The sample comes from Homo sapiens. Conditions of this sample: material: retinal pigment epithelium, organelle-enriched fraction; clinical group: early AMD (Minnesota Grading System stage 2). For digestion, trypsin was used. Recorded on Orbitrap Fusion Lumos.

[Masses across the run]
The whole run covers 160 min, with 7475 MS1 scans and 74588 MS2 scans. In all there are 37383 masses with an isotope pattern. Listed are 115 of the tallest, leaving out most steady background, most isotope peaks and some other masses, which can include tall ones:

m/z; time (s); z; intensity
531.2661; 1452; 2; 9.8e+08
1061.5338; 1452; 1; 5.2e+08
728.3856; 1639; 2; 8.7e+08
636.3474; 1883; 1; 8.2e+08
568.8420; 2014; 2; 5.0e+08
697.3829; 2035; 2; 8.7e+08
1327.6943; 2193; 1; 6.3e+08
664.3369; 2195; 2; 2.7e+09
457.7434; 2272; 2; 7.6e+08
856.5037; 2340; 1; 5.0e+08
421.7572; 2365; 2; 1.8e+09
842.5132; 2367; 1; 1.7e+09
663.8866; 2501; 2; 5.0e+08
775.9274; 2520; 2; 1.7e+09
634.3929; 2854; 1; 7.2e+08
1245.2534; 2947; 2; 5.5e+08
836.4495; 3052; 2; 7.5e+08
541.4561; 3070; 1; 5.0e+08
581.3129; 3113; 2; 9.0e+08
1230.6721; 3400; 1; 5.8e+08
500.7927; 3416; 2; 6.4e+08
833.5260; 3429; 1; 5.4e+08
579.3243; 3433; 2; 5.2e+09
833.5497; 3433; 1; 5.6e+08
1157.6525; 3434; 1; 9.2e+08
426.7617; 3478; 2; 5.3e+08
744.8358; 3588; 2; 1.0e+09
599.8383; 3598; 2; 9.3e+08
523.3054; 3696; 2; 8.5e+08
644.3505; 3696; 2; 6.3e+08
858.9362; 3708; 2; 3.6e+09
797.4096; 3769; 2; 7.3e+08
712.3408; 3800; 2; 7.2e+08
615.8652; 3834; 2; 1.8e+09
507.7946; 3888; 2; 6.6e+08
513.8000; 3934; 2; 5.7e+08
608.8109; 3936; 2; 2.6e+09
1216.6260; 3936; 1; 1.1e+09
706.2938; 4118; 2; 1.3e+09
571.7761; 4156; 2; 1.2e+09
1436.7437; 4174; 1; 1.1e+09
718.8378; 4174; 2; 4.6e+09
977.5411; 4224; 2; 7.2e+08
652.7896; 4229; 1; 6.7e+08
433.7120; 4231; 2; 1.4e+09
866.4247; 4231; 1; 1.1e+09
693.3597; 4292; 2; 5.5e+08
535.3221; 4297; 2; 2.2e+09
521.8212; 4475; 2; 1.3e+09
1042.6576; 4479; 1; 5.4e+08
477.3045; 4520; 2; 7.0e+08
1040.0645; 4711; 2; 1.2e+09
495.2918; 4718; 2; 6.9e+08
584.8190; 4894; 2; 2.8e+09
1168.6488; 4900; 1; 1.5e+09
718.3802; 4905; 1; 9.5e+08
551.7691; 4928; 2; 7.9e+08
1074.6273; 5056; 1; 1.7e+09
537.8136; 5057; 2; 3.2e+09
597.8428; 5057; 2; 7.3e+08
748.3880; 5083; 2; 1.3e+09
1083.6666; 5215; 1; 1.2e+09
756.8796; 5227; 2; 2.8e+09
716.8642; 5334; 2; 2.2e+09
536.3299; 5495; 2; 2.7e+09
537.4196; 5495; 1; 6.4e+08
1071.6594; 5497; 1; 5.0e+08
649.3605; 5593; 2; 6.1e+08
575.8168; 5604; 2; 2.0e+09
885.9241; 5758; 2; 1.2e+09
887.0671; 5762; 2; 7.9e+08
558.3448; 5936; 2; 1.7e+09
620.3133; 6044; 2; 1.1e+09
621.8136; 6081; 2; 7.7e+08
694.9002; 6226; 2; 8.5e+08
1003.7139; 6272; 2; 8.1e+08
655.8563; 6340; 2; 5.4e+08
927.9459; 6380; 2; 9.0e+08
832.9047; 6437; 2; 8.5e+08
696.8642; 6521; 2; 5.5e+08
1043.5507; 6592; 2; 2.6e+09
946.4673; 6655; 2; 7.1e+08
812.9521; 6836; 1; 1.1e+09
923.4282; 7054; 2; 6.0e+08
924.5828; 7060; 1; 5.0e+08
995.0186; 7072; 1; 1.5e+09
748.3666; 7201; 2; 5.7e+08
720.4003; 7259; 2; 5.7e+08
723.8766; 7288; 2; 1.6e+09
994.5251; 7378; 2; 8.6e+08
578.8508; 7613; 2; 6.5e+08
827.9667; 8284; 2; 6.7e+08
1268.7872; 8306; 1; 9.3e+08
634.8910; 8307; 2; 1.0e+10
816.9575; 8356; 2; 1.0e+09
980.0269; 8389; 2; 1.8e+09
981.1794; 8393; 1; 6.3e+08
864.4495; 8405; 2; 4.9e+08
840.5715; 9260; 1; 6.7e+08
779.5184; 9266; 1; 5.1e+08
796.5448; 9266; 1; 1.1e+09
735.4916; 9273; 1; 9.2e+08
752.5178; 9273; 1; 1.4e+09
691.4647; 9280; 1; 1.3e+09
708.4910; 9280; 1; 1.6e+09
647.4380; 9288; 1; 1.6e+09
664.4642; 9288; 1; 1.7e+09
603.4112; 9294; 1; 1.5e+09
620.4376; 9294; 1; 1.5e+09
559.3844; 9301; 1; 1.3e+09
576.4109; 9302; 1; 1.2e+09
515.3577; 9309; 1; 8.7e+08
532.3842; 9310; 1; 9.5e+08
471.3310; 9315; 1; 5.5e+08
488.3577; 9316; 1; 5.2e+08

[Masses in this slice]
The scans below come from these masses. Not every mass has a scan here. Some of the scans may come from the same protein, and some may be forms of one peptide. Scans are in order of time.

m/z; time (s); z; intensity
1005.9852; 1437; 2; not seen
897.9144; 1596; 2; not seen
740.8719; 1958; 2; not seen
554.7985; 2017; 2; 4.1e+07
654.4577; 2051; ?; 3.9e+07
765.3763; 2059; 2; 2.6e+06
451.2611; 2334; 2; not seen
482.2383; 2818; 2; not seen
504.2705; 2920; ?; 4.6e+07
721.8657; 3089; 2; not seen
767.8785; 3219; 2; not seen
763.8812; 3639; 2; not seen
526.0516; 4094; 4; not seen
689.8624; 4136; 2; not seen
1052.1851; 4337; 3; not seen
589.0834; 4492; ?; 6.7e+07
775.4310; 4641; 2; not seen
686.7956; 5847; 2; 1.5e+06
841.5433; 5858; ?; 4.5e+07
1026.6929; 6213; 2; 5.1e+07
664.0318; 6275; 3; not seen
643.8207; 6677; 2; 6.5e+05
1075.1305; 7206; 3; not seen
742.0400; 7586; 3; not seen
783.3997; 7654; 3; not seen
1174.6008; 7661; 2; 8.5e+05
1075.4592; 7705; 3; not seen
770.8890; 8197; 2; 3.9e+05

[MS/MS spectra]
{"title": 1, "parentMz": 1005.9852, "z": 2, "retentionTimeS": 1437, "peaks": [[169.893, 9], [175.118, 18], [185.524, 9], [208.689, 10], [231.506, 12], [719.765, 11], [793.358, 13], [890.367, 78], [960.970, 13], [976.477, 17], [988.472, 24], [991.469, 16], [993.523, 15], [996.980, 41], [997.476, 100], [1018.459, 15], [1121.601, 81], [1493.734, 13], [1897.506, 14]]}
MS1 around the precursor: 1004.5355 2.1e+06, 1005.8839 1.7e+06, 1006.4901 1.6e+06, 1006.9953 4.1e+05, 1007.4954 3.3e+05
Interpretation: ISREEC(+57.02)DKYALQSQQR, very likely
Peak annotations: y1 at 175.12; y8 at 993.52; y9 at 1121.60; b7 at 890.37; b8 at 1018.46; y8-NH3 at 976.48; prec-H2O(2+) at 996.98; prec-NH3(2+) at 997.48

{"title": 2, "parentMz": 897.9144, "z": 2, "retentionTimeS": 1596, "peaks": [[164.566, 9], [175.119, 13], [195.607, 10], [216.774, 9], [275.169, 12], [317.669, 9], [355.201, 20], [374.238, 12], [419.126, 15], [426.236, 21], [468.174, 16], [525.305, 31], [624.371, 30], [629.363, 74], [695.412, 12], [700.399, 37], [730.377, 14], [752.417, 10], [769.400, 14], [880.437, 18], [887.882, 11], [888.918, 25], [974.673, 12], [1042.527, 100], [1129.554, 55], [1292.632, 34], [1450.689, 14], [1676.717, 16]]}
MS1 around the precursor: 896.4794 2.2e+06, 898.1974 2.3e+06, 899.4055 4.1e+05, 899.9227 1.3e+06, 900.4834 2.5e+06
Interpretation: QSEGTYSPSQQEVAGAR, very likely
Peak annotations: y1 at 175.12; y7 at 730.38; y10 at 1042.53; y11 at 1129.55; y12 at 1292.63; y14 at 1450.69; prec-H2O(2+) at 888.92

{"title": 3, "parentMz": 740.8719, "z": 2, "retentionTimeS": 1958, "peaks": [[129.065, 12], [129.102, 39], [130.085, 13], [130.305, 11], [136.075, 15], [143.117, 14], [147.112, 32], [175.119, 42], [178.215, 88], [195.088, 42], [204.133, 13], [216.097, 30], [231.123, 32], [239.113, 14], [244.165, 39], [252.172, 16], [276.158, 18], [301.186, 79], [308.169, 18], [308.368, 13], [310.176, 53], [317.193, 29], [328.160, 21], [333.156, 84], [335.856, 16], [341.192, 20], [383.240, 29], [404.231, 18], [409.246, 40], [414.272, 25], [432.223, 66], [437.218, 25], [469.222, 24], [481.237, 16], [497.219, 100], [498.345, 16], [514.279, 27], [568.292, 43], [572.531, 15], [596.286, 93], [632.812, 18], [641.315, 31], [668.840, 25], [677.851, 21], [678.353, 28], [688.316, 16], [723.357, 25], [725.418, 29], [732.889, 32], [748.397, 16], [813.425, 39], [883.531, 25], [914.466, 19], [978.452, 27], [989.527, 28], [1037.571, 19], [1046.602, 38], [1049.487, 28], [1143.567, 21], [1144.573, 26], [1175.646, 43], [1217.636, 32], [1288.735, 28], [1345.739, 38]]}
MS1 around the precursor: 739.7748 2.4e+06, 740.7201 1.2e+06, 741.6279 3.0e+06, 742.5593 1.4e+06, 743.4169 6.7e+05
Interpretation: no peptide assigned

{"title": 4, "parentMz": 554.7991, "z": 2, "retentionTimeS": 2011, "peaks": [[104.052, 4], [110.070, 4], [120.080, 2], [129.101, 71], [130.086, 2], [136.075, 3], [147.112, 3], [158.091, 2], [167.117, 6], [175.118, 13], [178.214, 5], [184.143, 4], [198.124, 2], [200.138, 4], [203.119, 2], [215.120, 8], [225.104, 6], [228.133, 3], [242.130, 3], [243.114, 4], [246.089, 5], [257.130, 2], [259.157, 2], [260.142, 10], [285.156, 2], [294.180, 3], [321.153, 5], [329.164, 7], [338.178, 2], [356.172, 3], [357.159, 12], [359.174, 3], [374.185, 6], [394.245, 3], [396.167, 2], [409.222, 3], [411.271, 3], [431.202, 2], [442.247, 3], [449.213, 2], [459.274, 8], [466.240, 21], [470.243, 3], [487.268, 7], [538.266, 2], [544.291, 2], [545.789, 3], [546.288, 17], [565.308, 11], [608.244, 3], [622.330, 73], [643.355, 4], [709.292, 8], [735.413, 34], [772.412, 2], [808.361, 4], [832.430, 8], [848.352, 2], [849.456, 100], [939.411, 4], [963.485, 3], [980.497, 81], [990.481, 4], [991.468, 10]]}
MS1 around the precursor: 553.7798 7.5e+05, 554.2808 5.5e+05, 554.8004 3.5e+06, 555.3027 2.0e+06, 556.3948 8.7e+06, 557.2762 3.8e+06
Interpretation: KMNLGVGAYR, near certain
Peak annotations: y1 at 175.12; y2 at 338.18; y3 at 409.22; y4 at 466.24; y5 at 565.31; y6 at 622.33; y7 at 735.41; y8 at 849.46; y9 at 980.50; b2 at 260.14; b3 at 374.19; b4 at 487.27; b5 at 544.29; b6 at 643.36; y1-NH3 at 158.09; y2-NH3 at 321.15; y4-NH3 at 449.21; y8-NH3 at 832.43; b2-H2O at 242.13; b2-NH3 at 243.11; b3-H2O at 356.17; b3-NH3 at 357.16; b4-NH3 at 470.24; a4 at 459.27; prec-H2O(2+) at 545.79; prec-NH3(2+) at 546.29; internal-NL-CO at 200.14; internal-NL at 228.13; internal-MN at 246.09; internal-NLG at 285.16; internal-MNL at 359.17; immonium M at 104.05; immonium Y at 136.08

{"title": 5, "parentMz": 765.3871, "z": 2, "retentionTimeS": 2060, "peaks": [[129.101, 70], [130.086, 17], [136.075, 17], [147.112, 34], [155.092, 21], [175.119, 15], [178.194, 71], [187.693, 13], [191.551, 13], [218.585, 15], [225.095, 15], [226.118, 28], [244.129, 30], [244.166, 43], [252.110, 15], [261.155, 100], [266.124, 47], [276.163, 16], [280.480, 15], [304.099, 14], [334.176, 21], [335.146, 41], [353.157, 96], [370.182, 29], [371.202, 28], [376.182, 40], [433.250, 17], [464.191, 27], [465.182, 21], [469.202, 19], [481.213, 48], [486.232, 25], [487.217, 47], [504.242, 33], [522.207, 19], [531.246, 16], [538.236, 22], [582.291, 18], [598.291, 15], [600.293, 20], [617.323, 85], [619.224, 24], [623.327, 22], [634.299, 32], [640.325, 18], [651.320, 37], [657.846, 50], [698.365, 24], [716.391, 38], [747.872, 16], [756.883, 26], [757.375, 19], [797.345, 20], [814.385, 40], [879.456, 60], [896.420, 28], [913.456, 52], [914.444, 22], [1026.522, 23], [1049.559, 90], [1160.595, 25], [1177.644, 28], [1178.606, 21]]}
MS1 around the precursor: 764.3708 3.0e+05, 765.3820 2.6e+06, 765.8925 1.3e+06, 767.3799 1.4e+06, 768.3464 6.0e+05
Interpretation: TNHQGIYVLQDNK, near certain
Peak annotations: y1 at 147.11; y2 at 261.16; y3 at 376.18; y4 at 504.24; y5 at 617.32; y6 at 716.39; y7 at 879.46; y9 at 1049.56; y11(2+) at 657.85; b3 at 353.16; b4 at 481.21; b5 at 538.24; b6 at 651.32; b7 at 814.39; b8 at 913.46; y1-H2O at 129.10; y1-NH3 at 130.09; y2-NH3 at 244.13; y4-H2O at 486.23; y4-NH3 at 487.22; y5-NH3 at 600.29; y10-NH3 at 1160.60; b3-H2O at 335.15; b4-NH3 at 464.19; b6-NH3 at 634.30; b8-NH3 at 896.42; a6 at 623.33; prec-NH3(2+) at 756.88; internal-NH at 252.11; internal-HQ at 266.12; internal-GIY at 334.18; immonium Y at 136.08

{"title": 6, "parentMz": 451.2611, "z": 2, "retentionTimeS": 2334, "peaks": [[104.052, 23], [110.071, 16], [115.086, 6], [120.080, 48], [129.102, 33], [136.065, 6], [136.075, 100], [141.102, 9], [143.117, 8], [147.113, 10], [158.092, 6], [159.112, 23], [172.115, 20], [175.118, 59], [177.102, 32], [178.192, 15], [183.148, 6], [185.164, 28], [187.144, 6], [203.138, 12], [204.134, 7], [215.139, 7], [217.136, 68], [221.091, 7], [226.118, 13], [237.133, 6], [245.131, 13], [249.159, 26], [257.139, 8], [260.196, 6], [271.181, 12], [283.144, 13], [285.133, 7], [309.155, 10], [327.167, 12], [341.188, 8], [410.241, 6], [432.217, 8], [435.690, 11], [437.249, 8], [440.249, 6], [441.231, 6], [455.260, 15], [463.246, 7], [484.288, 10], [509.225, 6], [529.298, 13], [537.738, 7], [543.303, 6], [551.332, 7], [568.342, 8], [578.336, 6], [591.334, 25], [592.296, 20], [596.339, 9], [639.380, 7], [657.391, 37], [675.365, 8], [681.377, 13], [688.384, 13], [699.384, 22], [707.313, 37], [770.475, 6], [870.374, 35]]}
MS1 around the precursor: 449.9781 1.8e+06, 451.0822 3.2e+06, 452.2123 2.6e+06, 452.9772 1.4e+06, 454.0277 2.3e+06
Interpretation: MIKPQTLA, very likely
Peak annotations: y2 at 203.14; y5 at 529.30; y6 at 657.39; y7 at 770.48; b2 at 245.13; b6 at 699.38; y6-H2O at 639.38; b6-H2O at 681.38; b6-H2O(2+) at 341.19; a2 at 217.14; internal-PQT-H2O at 309.16; internal-PQT at 327.17; internal-PQTL at 440.25; internal-KPQT at 455.26; immonium M at 104.05

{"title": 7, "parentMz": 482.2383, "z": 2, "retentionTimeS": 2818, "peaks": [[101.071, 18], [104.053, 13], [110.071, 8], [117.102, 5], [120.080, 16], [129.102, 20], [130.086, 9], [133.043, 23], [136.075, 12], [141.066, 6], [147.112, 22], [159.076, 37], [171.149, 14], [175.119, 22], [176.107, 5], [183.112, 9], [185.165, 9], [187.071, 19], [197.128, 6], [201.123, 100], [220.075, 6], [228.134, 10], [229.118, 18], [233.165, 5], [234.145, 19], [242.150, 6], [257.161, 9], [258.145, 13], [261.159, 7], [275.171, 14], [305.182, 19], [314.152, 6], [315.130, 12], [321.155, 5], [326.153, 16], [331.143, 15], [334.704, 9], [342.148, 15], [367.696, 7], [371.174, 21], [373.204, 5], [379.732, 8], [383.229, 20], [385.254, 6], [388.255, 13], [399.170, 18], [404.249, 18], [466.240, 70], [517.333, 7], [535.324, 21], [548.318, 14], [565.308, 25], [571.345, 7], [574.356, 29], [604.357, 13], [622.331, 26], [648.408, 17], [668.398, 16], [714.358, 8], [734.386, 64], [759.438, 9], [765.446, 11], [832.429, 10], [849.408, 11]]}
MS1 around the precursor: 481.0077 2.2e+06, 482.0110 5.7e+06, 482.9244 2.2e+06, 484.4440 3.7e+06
Against scan 4, this peptide measures about 145.12 Da lighter. Shared peaks include scan 4's y1, y4, y5 and y6. Shifted by that mass: that scan's b4 to 342.15 (b3 here), b5 to 399.17 (b4 here).
Interpretation: MN(-17.03)LGVGAYR, likely
Peak annotations: y1 at 175.12; y4 at 466.24; y5 at 565.31; y6 at 622.33; y8 at 832.43; b3 at 342.15; b4 at 399.17; y2-NH3 at 321.16; a3 at 314.15; a4 at 371.17; internal-VGA at 228.13; immonium M at 104.05; immonium Y at 136.08

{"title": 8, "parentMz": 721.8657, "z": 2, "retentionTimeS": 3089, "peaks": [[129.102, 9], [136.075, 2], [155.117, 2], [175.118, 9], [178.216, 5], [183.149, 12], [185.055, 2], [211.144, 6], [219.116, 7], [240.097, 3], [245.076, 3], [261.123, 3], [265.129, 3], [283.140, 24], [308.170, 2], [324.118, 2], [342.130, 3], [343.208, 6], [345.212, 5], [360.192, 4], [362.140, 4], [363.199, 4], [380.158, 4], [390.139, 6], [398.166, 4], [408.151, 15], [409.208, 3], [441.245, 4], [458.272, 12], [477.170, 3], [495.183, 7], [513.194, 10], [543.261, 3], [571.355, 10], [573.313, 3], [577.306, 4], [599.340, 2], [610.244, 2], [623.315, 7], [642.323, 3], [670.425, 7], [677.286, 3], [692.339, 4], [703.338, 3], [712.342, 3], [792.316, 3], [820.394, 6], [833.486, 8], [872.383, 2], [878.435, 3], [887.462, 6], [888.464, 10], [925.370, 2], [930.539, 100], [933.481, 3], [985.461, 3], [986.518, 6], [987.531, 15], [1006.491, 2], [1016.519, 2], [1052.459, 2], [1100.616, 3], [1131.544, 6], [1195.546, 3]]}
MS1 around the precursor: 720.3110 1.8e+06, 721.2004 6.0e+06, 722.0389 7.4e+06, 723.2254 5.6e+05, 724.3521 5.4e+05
Interpretation: DDN(-17.03)GKPYVLPSVR, likely
Peak annotations: y1 at 175.12; y4 at 458.27; y5 at 571.36; y6 at 670.43; y7 at 833.49; y8 at 930.54; b5 at 513.19; b6 at 610.24; b8 at 872.38; b9 at 985.46; y3-H2O at 343.21; y4-NH3 at 441.25; b5-H2O at 495.18; internal-LP-CO at 183.15; internal-LP at 211.14; internal-PY at 261.12; internal-N(-17.03)GK at 283.14; internal-PYV at 360.19; internal-DN(-17.03)GK at 398.17; immonium Y at 136.08

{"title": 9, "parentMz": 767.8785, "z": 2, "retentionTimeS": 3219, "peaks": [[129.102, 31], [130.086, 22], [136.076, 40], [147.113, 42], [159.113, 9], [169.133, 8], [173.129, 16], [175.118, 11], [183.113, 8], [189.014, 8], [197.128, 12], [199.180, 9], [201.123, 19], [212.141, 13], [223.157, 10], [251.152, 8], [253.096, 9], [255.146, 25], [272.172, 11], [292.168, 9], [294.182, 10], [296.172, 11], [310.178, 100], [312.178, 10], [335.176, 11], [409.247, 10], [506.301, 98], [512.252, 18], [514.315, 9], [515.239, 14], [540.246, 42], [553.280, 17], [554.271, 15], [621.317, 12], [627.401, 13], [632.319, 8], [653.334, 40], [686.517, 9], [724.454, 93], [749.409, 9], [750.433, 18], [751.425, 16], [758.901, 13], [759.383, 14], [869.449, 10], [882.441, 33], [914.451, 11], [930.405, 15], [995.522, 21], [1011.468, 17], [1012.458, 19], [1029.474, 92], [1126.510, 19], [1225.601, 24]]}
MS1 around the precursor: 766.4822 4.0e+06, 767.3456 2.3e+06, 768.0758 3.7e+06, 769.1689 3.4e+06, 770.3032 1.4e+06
Interpretation: VTSDHINFDPVYK, near certain
Peak annotations: y1 at 147.11; y2 at 310.18; y3 at 409.25; y4 at 506.30; y5 at 621.32; y7 at 882.44; y8 at 995.52; b2 at 201.12; b5 at 540.25; b6 at 653.33; b8 at 914.45; b9 at 1029.47; b9(2+) at 515.24; b10 at 1126.51; b11 at 1225.60; y1-H2O at 129.10; y1-NH3 at 130.09; y2-H2O at 292.17; b2-H2O at 183.11; b9-H2O at 1011.47; b9-NH3 at 1012.46; a2 at 173.13; a5 at 512.25; prec-NH3(2+) at 759.38; internal-PV-CO at 169.13; internal-PV at 197.13; internal-HI-CO at 223.16; internal-HI at 251.15; internal-DH at 253.10; immonium Y at 136.08

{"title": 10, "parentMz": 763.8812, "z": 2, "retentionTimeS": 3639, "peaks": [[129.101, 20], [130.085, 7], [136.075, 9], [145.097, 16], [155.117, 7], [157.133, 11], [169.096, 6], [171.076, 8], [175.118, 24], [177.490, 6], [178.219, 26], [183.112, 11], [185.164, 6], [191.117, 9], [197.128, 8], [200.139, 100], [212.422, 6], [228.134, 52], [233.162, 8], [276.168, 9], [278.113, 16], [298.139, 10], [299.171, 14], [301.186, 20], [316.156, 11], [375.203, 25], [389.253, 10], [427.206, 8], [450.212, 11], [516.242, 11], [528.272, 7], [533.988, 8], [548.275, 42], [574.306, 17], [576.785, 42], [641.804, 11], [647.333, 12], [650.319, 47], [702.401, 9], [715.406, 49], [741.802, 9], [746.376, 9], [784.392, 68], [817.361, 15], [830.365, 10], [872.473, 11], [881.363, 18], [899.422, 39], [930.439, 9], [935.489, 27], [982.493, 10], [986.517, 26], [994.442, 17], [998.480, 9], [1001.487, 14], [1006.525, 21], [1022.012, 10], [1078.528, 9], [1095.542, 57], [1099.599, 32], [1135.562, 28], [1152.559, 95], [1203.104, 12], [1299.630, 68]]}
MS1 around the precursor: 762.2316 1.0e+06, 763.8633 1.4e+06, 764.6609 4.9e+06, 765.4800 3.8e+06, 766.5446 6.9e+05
Interpretation: NLFGPVDHEELTR, near certain
Peak annotations: y1 at 175.12; y2 at 276.17; y3 at 389.25; y5 at 647.33; y6 at 784.39; y7 at 899.42; y7(2+) at 450.21; y8 at 998.48; y9 at 1095.54; y9(2+) at 548.28; y10 at 1152.56; y10(2+) at 576.79; y11 at 1299.63; y11(2+) at 650.32; b2 at 228.13; b3 at 375.20; y11-NH3(2+) at 641.80; a2 at 200.14; internal-PV at 197.13

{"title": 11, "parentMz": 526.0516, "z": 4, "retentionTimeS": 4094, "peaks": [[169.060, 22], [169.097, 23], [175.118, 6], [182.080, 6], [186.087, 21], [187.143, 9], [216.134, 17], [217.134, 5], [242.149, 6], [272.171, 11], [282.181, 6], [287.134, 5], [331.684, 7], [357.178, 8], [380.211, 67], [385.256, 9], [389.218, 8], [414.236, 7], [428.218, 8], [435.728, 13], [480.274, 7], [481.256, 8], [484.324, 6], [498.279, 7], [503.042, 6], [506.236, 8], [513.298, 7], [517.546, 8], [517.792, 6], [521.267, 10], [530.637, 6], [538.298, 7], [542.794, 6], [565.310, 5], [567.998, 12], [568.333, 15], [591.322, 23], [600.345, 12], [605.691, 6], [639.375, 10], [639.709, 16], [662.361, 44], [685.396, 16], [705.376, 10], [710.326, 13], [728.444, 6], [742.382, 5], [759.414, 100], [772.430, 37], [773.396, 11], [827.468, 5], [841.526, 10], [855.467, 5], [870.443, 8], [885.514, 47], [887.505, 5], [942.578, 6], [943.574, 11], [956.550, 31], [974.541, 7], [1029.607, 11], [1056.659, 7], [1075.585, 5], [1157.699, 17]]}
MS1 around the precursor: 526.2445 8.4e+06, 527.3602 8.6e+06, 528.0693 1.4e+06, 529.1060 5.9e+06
Interpretation: GQTLLRPFITSKPPVQYR, near certain
Peak annotations: y1 at 175.12; y4 at 565.31; y5 at 662.36; y5(2+) at 331.68; y6 at 759.41; y6(2+) at 380.21; y7 at 887.51; y8 at 974.54; y9 at 1075.59; y9(2+) at 538.30; y14(3+) at 568.00; y15(3+) at 605.69; y16(3+) at 639.38; b2 at 186.09; b3 at 287.13; b5 at 513.30; y6-NH3 at 742.38; b2-NH3 at 169.06; internal-SK at 216.13; internal-TSKP at 414.24; internal-TLLR at 484.32; y14(3+) M+1 at 568.33; y16(3+) M+1 at 639.71

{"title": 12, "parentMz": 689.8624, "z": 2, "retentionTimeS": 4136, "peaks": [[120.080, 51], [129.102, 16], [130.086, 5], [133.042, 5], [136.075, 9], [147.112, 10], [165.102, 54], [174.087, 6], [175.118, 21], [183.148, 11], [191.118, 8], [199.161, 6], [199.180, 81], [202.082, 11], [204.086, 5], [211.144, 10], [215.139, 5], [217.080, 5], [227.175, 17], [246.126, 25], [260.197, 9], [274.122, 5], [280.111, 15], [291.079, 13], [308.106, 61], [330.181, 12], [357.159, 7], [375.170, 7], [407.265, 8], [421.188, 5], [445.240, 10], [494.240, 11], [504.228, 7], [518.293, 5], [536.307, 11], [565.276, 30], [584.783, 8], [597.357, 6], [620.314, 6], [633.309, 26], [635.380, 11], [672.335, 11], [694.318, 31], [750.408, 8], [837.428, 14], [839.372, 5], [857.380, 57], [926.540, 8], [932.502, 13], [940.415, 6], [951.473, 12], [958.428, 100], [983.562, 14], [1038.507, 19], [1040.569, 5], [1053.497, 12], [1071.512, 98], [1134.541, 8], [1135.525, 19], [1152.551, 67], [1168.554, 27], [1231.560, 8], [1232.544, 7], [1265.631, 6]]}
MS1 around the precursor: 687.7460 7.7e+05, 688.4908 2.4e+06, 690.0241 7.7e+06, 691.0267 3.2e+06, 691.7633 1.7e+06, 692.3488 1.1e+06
Interpretation: LINSNSDVEFLK, near certain
Peak annotations: y1 at 147.11; y2 at 260.20; y3 at 407.27; y4 at 536.31; y5 at 635.38; y6 at 750.41; y7 at 837.43; y8 at 951.47; y9 at 1038.51; y10 at 1152.55; y11 at 1265.63; b2 at 227.18; y1-H2O at 129.10; y1-NH3 at 130.09; y4-H2O at 518.29; y10-H2O at 1134.54; y10-NH3 at 1135.53; a2 at 199.18; immonium F at 120.08
Apparently also in the isolation window: FC(+57.02)LTYEASMTR [z=2] - y1 at 175.12; b2 at 308.11; b3 at 421.19; y4 at 494.24; y5 at 565.28; y6 at 694.32; y7 at 857.38; y8 at 958.43; y9 at 1071.51

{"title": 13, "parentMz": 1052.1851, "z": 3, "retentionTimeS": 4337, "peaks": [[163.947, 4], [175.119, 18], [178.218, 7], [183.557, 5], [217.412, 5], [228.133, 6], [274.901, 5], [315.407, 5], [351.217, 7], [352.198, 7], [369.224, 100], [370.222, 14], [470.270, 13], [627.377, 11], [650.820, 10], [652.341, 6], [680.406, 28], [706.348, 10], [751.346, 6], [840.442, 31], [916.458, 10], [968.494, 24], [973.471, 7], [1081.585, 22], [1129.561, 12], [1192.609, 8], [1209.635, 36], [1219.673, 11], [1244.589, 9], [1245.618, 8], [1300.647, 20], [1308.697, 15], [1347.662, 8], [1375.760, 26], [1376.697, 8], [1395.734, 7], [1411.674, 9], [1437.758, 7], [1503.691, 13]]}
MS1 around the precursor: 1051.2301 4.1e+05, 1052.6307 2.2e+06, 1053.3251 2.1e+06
Interpretation: KVVSNVC(+57.02)EGGVDMQQSQVQLQC(+57.02)PLTPPR, near certain
Peak annotations: y1 at 175.12; y3 at 369.22; y4 at 470.27; y6 at 680.41; y7 at 840.44; y8 at 968.49; y9 at 1081.59; y10 at 1209.64; y11 at 1308.70; b6 at 627.38; b8 at 916.46; b9 at 973.47; b11 at 1129.56; b12 at 1244.59; b14 at 1503.69; y3-NH3 at 352.20; y10-NH3 at 1192.61; internal-QV at 228.13

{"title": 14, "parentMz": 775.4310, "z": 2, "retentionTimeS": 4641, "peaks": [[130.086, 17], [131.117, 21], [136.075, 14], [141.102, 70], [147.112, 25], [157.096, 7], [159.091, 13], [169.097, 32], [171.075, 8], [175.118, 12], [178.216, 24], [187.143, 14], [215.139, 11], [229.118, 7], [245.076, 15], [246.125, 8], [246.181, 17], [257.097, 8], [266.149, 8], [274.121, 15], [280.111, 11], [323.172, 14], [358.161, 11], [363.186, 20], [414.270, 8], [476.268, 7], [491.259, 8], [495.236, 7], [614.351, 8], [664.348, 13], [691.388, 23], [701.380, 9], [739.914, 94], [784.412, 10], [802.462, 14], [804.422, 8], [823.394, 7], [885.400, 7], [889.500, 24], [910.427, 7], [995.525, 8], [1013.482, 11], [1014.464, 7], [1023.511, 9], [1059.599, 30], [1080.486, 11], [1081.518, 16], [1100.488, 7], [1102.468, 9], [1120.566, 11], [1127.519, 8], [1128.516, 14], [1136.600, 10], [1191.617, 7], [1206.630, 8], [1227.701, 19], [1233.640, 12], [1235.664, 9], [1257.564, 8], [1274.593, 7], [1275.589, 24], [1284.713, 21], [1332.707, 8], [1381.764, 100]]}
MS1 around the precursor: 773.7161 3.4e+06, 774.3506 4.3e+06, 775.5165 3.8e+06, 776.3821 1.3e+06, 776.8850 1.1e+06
Interpretation: APPGPAGLSGGESLLVK, near certain
Peak annotations: y1 at 147.11; y2 at 246.18; y8 at 802.46; y9 at 889.50; y11 at 1059.60; y13 at 1227.70; y13(2+) at 614.35; y14 at 1284.71; y15 at 1381.76; y15(2+) at 691.39; y16(2+) at 739.91; b2 at 169.10; b3 at 266.15; b4 at 323.17; b6 at 491.26; b14 at 1191.62; y1-NH3 at 130.09; a2 at 141.10

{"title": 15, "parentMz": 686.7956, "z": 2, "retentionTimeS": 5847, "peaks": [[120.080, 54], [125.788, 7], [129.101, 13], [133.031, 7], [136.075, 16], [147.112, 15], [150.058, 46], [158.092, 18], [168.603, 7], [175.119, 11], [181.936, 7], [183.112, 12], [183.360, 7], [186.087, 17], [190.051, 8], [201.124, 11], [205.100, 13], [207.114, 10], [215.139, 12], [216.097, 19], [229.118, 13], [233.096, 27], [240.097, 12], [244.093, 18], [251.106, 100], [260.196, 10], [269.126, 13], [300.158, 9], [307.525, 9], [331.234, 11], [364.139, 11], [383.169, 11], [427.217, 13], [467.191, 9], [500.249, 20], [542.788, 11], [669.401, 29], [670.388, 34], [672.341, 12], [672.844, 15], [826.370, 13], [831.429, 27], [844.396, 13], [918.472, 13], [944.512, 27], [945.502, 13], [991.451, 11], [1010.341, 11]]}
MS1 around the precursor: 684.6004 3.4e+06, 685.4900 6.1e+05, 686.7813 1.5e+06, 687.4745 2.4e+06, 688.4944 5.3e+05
Interpretation: NATNVEQSFMTM, near certain
Peak annotations: y1 at 150.06; y2 at 251.11; b2 at 186.09; b5 at 500.25; b8 at 844.40; b9 at 991.45; y2-H2O at 233.10; y3-H2O at 364.14; b3-H2O at 269.13; b4-H2O at 383.17; b8-H2O at 826.37; a2 at 158.09; internal-VE-CO at 201.12; internal-TN at 216.10; internal-VE at 229.12; immonium F at 120.08

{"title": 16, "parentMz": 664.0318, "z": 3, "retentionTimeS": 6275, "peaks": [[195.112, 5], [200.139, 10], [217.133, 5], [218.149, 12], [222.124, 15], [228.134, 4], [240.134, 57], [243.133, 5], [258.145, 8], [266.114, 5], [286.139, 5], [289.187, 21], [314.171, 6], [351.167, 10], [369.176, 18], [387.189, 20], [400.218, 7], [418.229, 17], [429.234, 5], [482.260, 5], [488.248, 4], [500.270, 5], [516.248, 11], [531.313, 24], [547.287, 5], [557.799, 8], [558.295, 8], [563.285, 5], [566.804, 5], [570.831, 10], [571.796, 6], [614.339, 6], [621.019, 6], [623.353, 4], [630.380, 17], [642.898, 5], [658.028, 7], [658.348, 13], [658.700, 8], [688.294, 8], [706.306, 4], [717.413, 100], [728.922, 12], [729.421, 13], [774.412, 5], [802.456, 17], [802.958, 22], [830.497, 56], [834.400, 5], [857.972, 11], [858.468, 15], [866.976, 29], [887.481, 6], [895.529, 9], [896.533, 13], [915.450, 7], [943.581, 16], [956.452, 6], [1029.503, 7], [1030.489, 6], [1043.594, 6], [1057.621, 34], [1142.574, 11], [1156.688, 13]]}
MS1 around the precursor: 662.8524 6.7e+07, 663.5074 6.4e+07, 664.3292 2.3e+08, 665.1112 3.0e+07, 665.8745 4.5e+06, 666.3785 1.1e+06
Interpretation: EKEFGDKVNLLSVLEAAK, near certain
Peak annotations: y2 at 218.15; y3 at 289.19; y4 at 418.23; y5 at 531.31; y6 at 630.38; y7 at 717.41; y8 at 830.50; y9 at 943.58; y10 at 1057.62; y11 at 1156.69; y12(2+) at 642.90; y14(2+) at 728.92; y15(2+) at 802.46; y16(2+) at 866.98; y17(3+) at 621.02; b2 at 258.15; b3 at 387.19; b6 at 706.31; b7 at 834.40; y2-H2O at 200.14; y4-H2O at 400.22; y16-H2O(2+) at 857.97; y16-NH3(2+) at 858.47; b2-H2O at 240.13; b3-H2O at 369.18; b4-H2O at 516.25; b6-H2O at 688.29; b8-H2O at 915.45; b9-H2O at 1029.50; b9-NH3 at 1030.49; b10-H2O at 1142.57; b10-H2O(2+) at 571.80; prec-H2O(3+) at 658.03; internal-NL at 228.13; internal-LE at 243.13; internal-LEA at 314.17; internal-SVLE at 429.23; y14(2+) M+1 at 729.42; y15(2+) M+1 at 802.96

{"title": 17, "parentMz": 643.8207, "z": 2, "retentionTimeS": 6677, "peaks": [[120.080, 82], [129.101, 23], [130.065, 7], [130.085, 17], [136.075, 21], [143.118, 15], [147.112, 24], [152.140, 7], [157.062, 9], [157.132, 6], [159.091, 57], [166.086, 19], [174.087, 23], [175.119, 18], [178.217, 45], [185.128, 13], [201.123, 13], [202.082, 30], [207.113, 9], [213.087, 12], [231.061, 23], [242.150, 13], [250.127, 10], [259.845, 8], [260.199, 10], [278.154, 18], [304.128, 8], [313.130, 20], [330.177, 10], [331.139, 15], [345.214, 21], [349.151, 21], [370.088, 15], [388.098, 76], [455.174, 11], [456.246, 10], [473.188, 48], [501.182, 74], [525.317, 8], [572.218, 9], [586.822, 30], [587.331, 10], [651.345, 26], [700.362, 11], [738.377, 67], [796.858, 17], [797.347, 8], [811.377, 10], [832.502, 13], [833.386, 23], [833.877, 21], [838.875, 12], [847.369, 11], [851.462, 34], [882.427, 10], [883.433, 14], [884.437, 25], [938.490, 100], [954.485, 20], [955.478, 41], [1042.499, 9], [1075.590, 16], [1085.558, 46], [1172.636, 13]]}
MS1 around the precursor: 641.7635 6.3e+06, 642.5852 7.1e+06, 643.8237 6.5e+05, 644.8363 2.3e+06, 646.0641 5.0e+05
Interpretation: NSFSLSSFLER, near certain
Peak annotations: y1 at 175.12; y5 at 651.35; y6 at 738.38; y7 at 851.46; y8 at 938.49; y9 at 1085.56; b2 at 202.08; b3 at 349.15; b3-H2O at 331.14; a2 at 174.09; immonium F at 120.08

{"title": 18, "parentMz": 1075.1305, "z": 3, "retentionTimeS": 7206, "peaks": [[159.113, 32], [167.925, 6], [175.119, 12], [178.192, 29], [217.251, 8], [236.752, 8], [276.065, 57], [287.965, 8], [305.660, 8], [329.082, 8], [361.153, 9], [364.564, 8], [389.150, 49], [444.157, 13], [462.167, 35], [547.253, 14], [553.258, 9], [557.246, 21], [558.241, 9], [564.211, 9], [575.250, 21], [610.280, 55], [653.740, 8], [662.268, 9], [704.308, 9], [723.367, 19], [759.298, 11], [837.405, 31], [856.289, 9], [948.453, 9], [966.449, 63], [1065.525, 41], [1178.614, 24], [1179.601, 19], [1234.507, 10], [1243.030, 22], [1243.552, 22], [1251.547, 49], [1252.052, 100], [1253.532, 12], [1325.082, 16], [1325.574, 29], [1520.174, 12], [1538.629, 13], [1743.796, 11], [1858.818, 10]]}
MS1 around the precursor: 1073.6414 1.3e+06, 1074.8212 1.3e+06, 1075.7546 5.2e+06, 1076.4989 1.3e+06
Interpretation: SVC(+57.02)DLFPSYC(+57.02)HNGGQC(+57.02)YLVENIGAFC(+57.02)R, very likely
Peak annotations: y1 at 175.12; y4 at 553.26; y5 at 610.28; y6 at 723.37; y7 at 837.41; y8 at 966.45; y9 at 1065.53; y10 at 1178.61; y15 at 1743.80; y21(2+) at 1251.55; y22(2+) at 1325.08; b4 at 462.17; b5 at 575.25; y8-H2O at 948.45; y21-NH3(2+) at 1243.03; b4-H2O at 444.16; b5-H2O at 557.25; b6-H2O at 704.31; a2 at 159.11; internal-C(+57.02)D at 276.07; internal-C(+57.02)DL at 389.15; y21(2+) M+1 at 1252.05; y22(2+) M+1 at 1325.57

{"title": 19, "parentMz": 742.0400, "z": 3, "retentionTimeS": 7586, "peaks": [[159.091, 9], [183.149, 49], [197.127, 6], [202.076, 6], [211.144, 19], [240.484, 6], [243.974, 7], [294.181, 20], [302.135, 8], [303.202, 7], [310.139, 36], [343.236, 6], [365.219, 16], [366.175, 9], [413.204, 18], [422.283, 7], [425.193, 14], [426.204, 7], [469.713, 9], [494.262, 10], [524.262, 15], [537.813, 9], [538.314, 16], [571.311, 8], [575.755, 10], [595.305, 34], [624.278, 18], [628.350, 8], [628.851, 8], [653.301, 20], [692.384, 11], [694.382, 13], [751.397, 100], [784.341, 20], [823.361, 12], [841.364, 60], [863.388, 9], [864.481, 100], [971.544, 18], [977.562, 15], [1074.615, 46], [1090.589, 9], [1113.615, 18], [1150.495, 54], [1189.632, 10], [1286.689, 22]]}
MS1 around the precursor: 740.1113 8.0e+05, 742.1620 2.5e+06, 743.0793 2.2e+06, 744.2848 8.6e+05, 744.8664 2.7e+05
Interpretation: WTHVEMGPPDPILGVTEAFK, near certain
Peak annotations: y2 at 294.18; y3 at 365.22; y4 at 494.26; y5 at 595.31; y6 at 694.38; y7 at 751.40; y8 at 864.48; y9 at 977.56; y10 at 1074.62; y10(2+) at 537.81; y11 at 1189.63; y12 at 1286.69; y13(2+) at 692.38; b3 at 425.19; b4 at 524.26; b5 at 653.30; b6 at 784.34; b7 at 841.36; b8(2+) at 469.71; b10 at 1150.50; b10(2+) at 575.76; b11(2+) at 624.28; b7-H2O at 823.36; internal-PI-CO at 183.15; internal-PI at 211.14; internal-TEA at 302.14; internal-PPD at 310.14; internal-HVE at 366.18; immonium W at 159.09

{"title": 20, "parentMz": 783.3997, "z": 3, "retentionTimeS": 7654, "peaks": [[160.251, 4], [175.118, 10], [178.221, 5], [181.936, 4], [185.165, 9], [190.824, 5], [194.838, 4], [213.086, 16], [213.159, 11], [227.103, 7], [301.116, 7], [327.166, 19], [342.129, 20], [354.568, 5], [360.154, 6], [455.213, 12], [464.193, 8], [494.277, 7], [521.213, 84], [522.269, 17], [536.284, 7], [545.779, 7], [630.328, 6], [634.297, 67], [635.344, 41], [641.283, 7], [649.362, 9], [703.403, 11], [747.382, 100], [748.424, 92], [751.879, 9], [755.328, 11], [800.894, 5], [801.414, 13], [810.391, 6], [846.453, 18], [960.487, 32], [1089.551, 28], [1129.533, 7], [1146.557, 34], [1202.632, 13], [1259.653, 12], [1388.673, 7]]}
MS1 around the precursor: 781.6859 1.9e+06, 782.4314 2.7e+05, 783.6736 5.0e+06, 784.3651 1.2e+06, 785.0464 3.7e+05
Interpretation: VDGHLLLPEDLGENVLLGC(+57.02)ER, near certain
Peak annotations: y1 at 175.12; y3 at 464.19; y4 at 521.21; y5 at 634.30; y6 at 747.38; y7 at 846.45; y8 at 960.49; y10 at 1146.56; y14(2+) at 800.89; b5 at 522.27; b6 at 635.34; b7 at 748.42; b10 at 1089.55; b11 at 1202.63; b12 at 1259.65; b12(2+) at 630.33; b14(2+) at 751.88; b15(2+) at 801.41; y10-NH3 at 1129.53; b10-H2O(2+) at 536.28; internal-VL-CO at 185.17; internal-VL at 213.16; internal-PE at 227.10; internal-GEN at 301.12; internal-PED at 342.13; internal-LPED at 455.21

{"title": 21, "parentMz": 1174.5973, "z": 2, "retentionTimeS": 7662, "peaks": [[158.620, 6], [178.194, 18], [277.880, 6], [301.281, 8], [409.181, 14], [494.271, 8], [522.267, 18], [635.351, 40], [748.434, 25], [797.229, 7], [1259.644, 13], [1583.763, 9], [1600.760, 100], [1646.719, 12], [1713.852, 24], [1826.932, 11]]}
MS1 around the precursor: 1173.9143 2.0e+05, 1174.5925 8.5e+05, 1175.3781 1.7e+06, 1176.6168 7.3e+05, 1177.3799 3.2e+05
Same neutral mass as scan 20, at another charge and at about the same time. The peaks in common include that scan's b5, b6 and b7.
Interpretation: VDGHLLLPEDLGENVLLGC(+57.02)ER, very likely
Peak annotations: y14 at 1600.76; y15 at 1713.85; y16 at 1826.93; b4 at 409.18; b5 at 522.27; b6 at 635.35; b7 at 748.43; a5 at 494.27

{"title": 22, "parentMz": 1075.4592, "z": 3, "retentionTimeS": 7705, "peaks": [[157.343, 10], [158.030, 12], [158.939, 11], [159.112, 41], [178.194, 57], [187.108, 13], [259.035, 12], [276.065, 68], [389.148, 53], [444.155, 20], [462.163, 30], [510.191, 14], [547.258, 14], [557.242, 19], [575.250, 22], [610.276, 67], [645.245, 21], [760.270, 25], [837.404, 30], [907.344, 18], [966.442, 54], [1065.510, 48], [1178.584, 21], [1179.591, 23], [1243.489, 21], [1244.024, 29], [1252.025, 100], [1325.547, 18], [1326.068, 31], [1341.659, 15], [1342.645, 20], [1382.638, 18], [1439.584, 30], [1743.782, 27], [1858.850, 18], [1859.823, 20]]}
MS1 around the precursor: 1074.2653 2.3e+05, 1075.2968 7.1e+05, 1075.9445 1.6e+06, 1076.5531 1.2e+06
Against scan 18, the neutral mass is about 0.99 Da heavier. Shared peaks include scan 18's b4, b5, y5, y7, y8, y9 and y15. Shifted by that mass, divided by the ion's charge: scan 18's y21(2+) to 1252.03, y22(2+) to 1325.55.
Interpretation: SVC(+57.02)DLFPSYC(+57.02)HN(+0.98)GGQC(+57.02)YLVENIGAFC(+57.02)R, likely
Peak annotations: y5 at 610.28; y7 at 837.40; y8 at 966.44; y9 at 1065.51; y10 at 1178.58; y11 at 1341.66; y15 at 1743.78; y16 at 1858.85; y21(2+) at 1252.03; y22(2+) at 1325.55; b2 at 187.11; b4 at 462.16; b5 at 575.25; b4-H2O at 444.16; b5-H2O at 557.24; a2 at 159.11; internal-C(+57.02)D at 276.07; internal-C(+57.02)DL at 389.15; internal-PSYC(+57.02)H at 645.25; internal-PSYC(+57.02)HN(+0.98) at 760.27; y10 M+1 at 1179.59

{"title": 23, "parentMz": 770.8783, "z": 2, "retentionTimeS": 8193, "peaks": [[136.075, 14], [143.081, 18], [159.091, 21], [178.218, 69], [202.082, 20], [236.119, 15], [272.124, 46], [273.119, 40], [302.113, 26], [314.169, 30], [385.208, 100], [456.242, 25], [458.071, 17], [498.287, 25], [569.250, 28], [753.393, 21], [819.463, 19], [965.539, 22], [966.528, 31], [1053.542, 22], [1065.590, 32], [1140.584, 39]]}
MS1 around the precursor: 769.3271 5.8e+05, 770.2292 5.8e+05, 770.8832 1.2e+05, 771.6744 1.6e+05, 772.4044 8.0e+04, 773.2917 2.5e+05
Interpretation: WDVSSFFQQIQR, very likely
Peak annotations: y6 at 819.46; y7 at 966.53; y8 at 1053.54; y9 at 1140.58; b2 at 302.11; immonium W at 159.09

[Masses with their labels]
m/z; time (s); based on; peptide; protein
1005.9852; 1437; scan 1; ISREEC(+57.02)DKYALQSQQR; ACAA2
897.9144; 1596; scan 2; QSEGTYSPSQQEVAGAR; CRB2
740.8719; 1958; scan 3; unknown; -
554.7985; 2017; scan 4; KMNLGVGAYR; GOT2
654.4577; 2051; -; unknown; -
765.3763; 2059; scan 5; TNHQGIYVLQDNK; TRAPPC6B
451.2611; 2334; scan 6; MIKPQTLA; PRXL2A
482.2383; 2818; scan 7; MN(-17.03)LGVGAYR (uncertain); GOT2, if the peptide is right
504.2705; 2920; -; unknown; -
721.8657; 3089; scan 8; DDN(-17.03)GKPYVLPSVR (uncertain); GOT2, if the peptide is right
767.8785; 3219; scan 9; VTSDHINFDPVYK; IL6ST
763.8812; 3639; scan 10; NLFGPVDHEELTR; CDKN1B
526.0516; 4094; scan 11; GQTLLRPFITSKPPVQYR; ABHD3
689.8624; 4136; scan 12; LINSNSDVEFLK; SNX25
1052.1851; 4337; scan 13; KVVSNVC(+57.02)EGGVDMQQSQVQLQC(+57.02)PLTPPR; SORCS2
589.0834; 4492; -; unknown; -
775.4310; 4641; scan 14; APPGPAGLSGGESLLVK; STRN4
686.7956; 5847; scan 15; NATNVEQSFMTM; RAB1A
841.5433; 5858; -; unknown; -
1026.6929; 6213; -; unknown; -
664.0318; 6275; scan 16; EKEFGDKVNLLSVLEAAK; PRXL2A
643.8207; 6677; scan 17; NSFSLSSFLER; SNX25
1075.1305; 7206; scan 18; SVC(+57.02)DLFPSYC(+57.02)HNGGQC(+57.02)YLVENIGAFC(+57.02)R; CSPG5
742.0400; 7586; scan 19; WTHVEMGPPDPILGVTEAFK; GOT2
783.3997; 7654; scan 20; VDGHLLLPEDLGENVLLGC(+57.02)ER; CRB2
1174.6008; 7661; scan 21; VDGHLLLPEDLGENVLLGC(+57.02)ER; CRB2
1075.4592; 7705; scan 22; SVC(+57.02)DLFPSYC(+57.02)HN(+0.98)GGQC(+57.02)YLVENIGAFC(+57.02)R (uncertain); CSPG5, if the peptide is right
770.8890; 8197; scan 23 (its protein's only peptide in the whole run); WDVSSFFQQIQR; RNF145 (rests on one peptide)

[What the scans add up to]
- Scans 2, 20 and 21: 2 peptides of Protein crumbs homolog 2 (CRB2, Q5IJ48). These scans cover residues 585-605 and 1253-1269 of its 1285 residues.
- Scans 4 and 19: 2 peptides of Aspartate aminotransferase, mitochondrial (GOT2, P00505). These scans cover residues 33-52 and 59-68 of its 430 residues. Scans 7 and 8 may belong here too.
- Scans 6 and 16: 2 peptides of Peroxiredoxin-like 2A (PRXL2A, Q9BRX8). These scans cover residues 200-225 of its 229 residues.
- Scans 12 and 17: 2 peptides of Sorting nexin-25 (SNX25, Q9H3E2). These scans cover residues 186-197 and 638-648 of its 840 residues.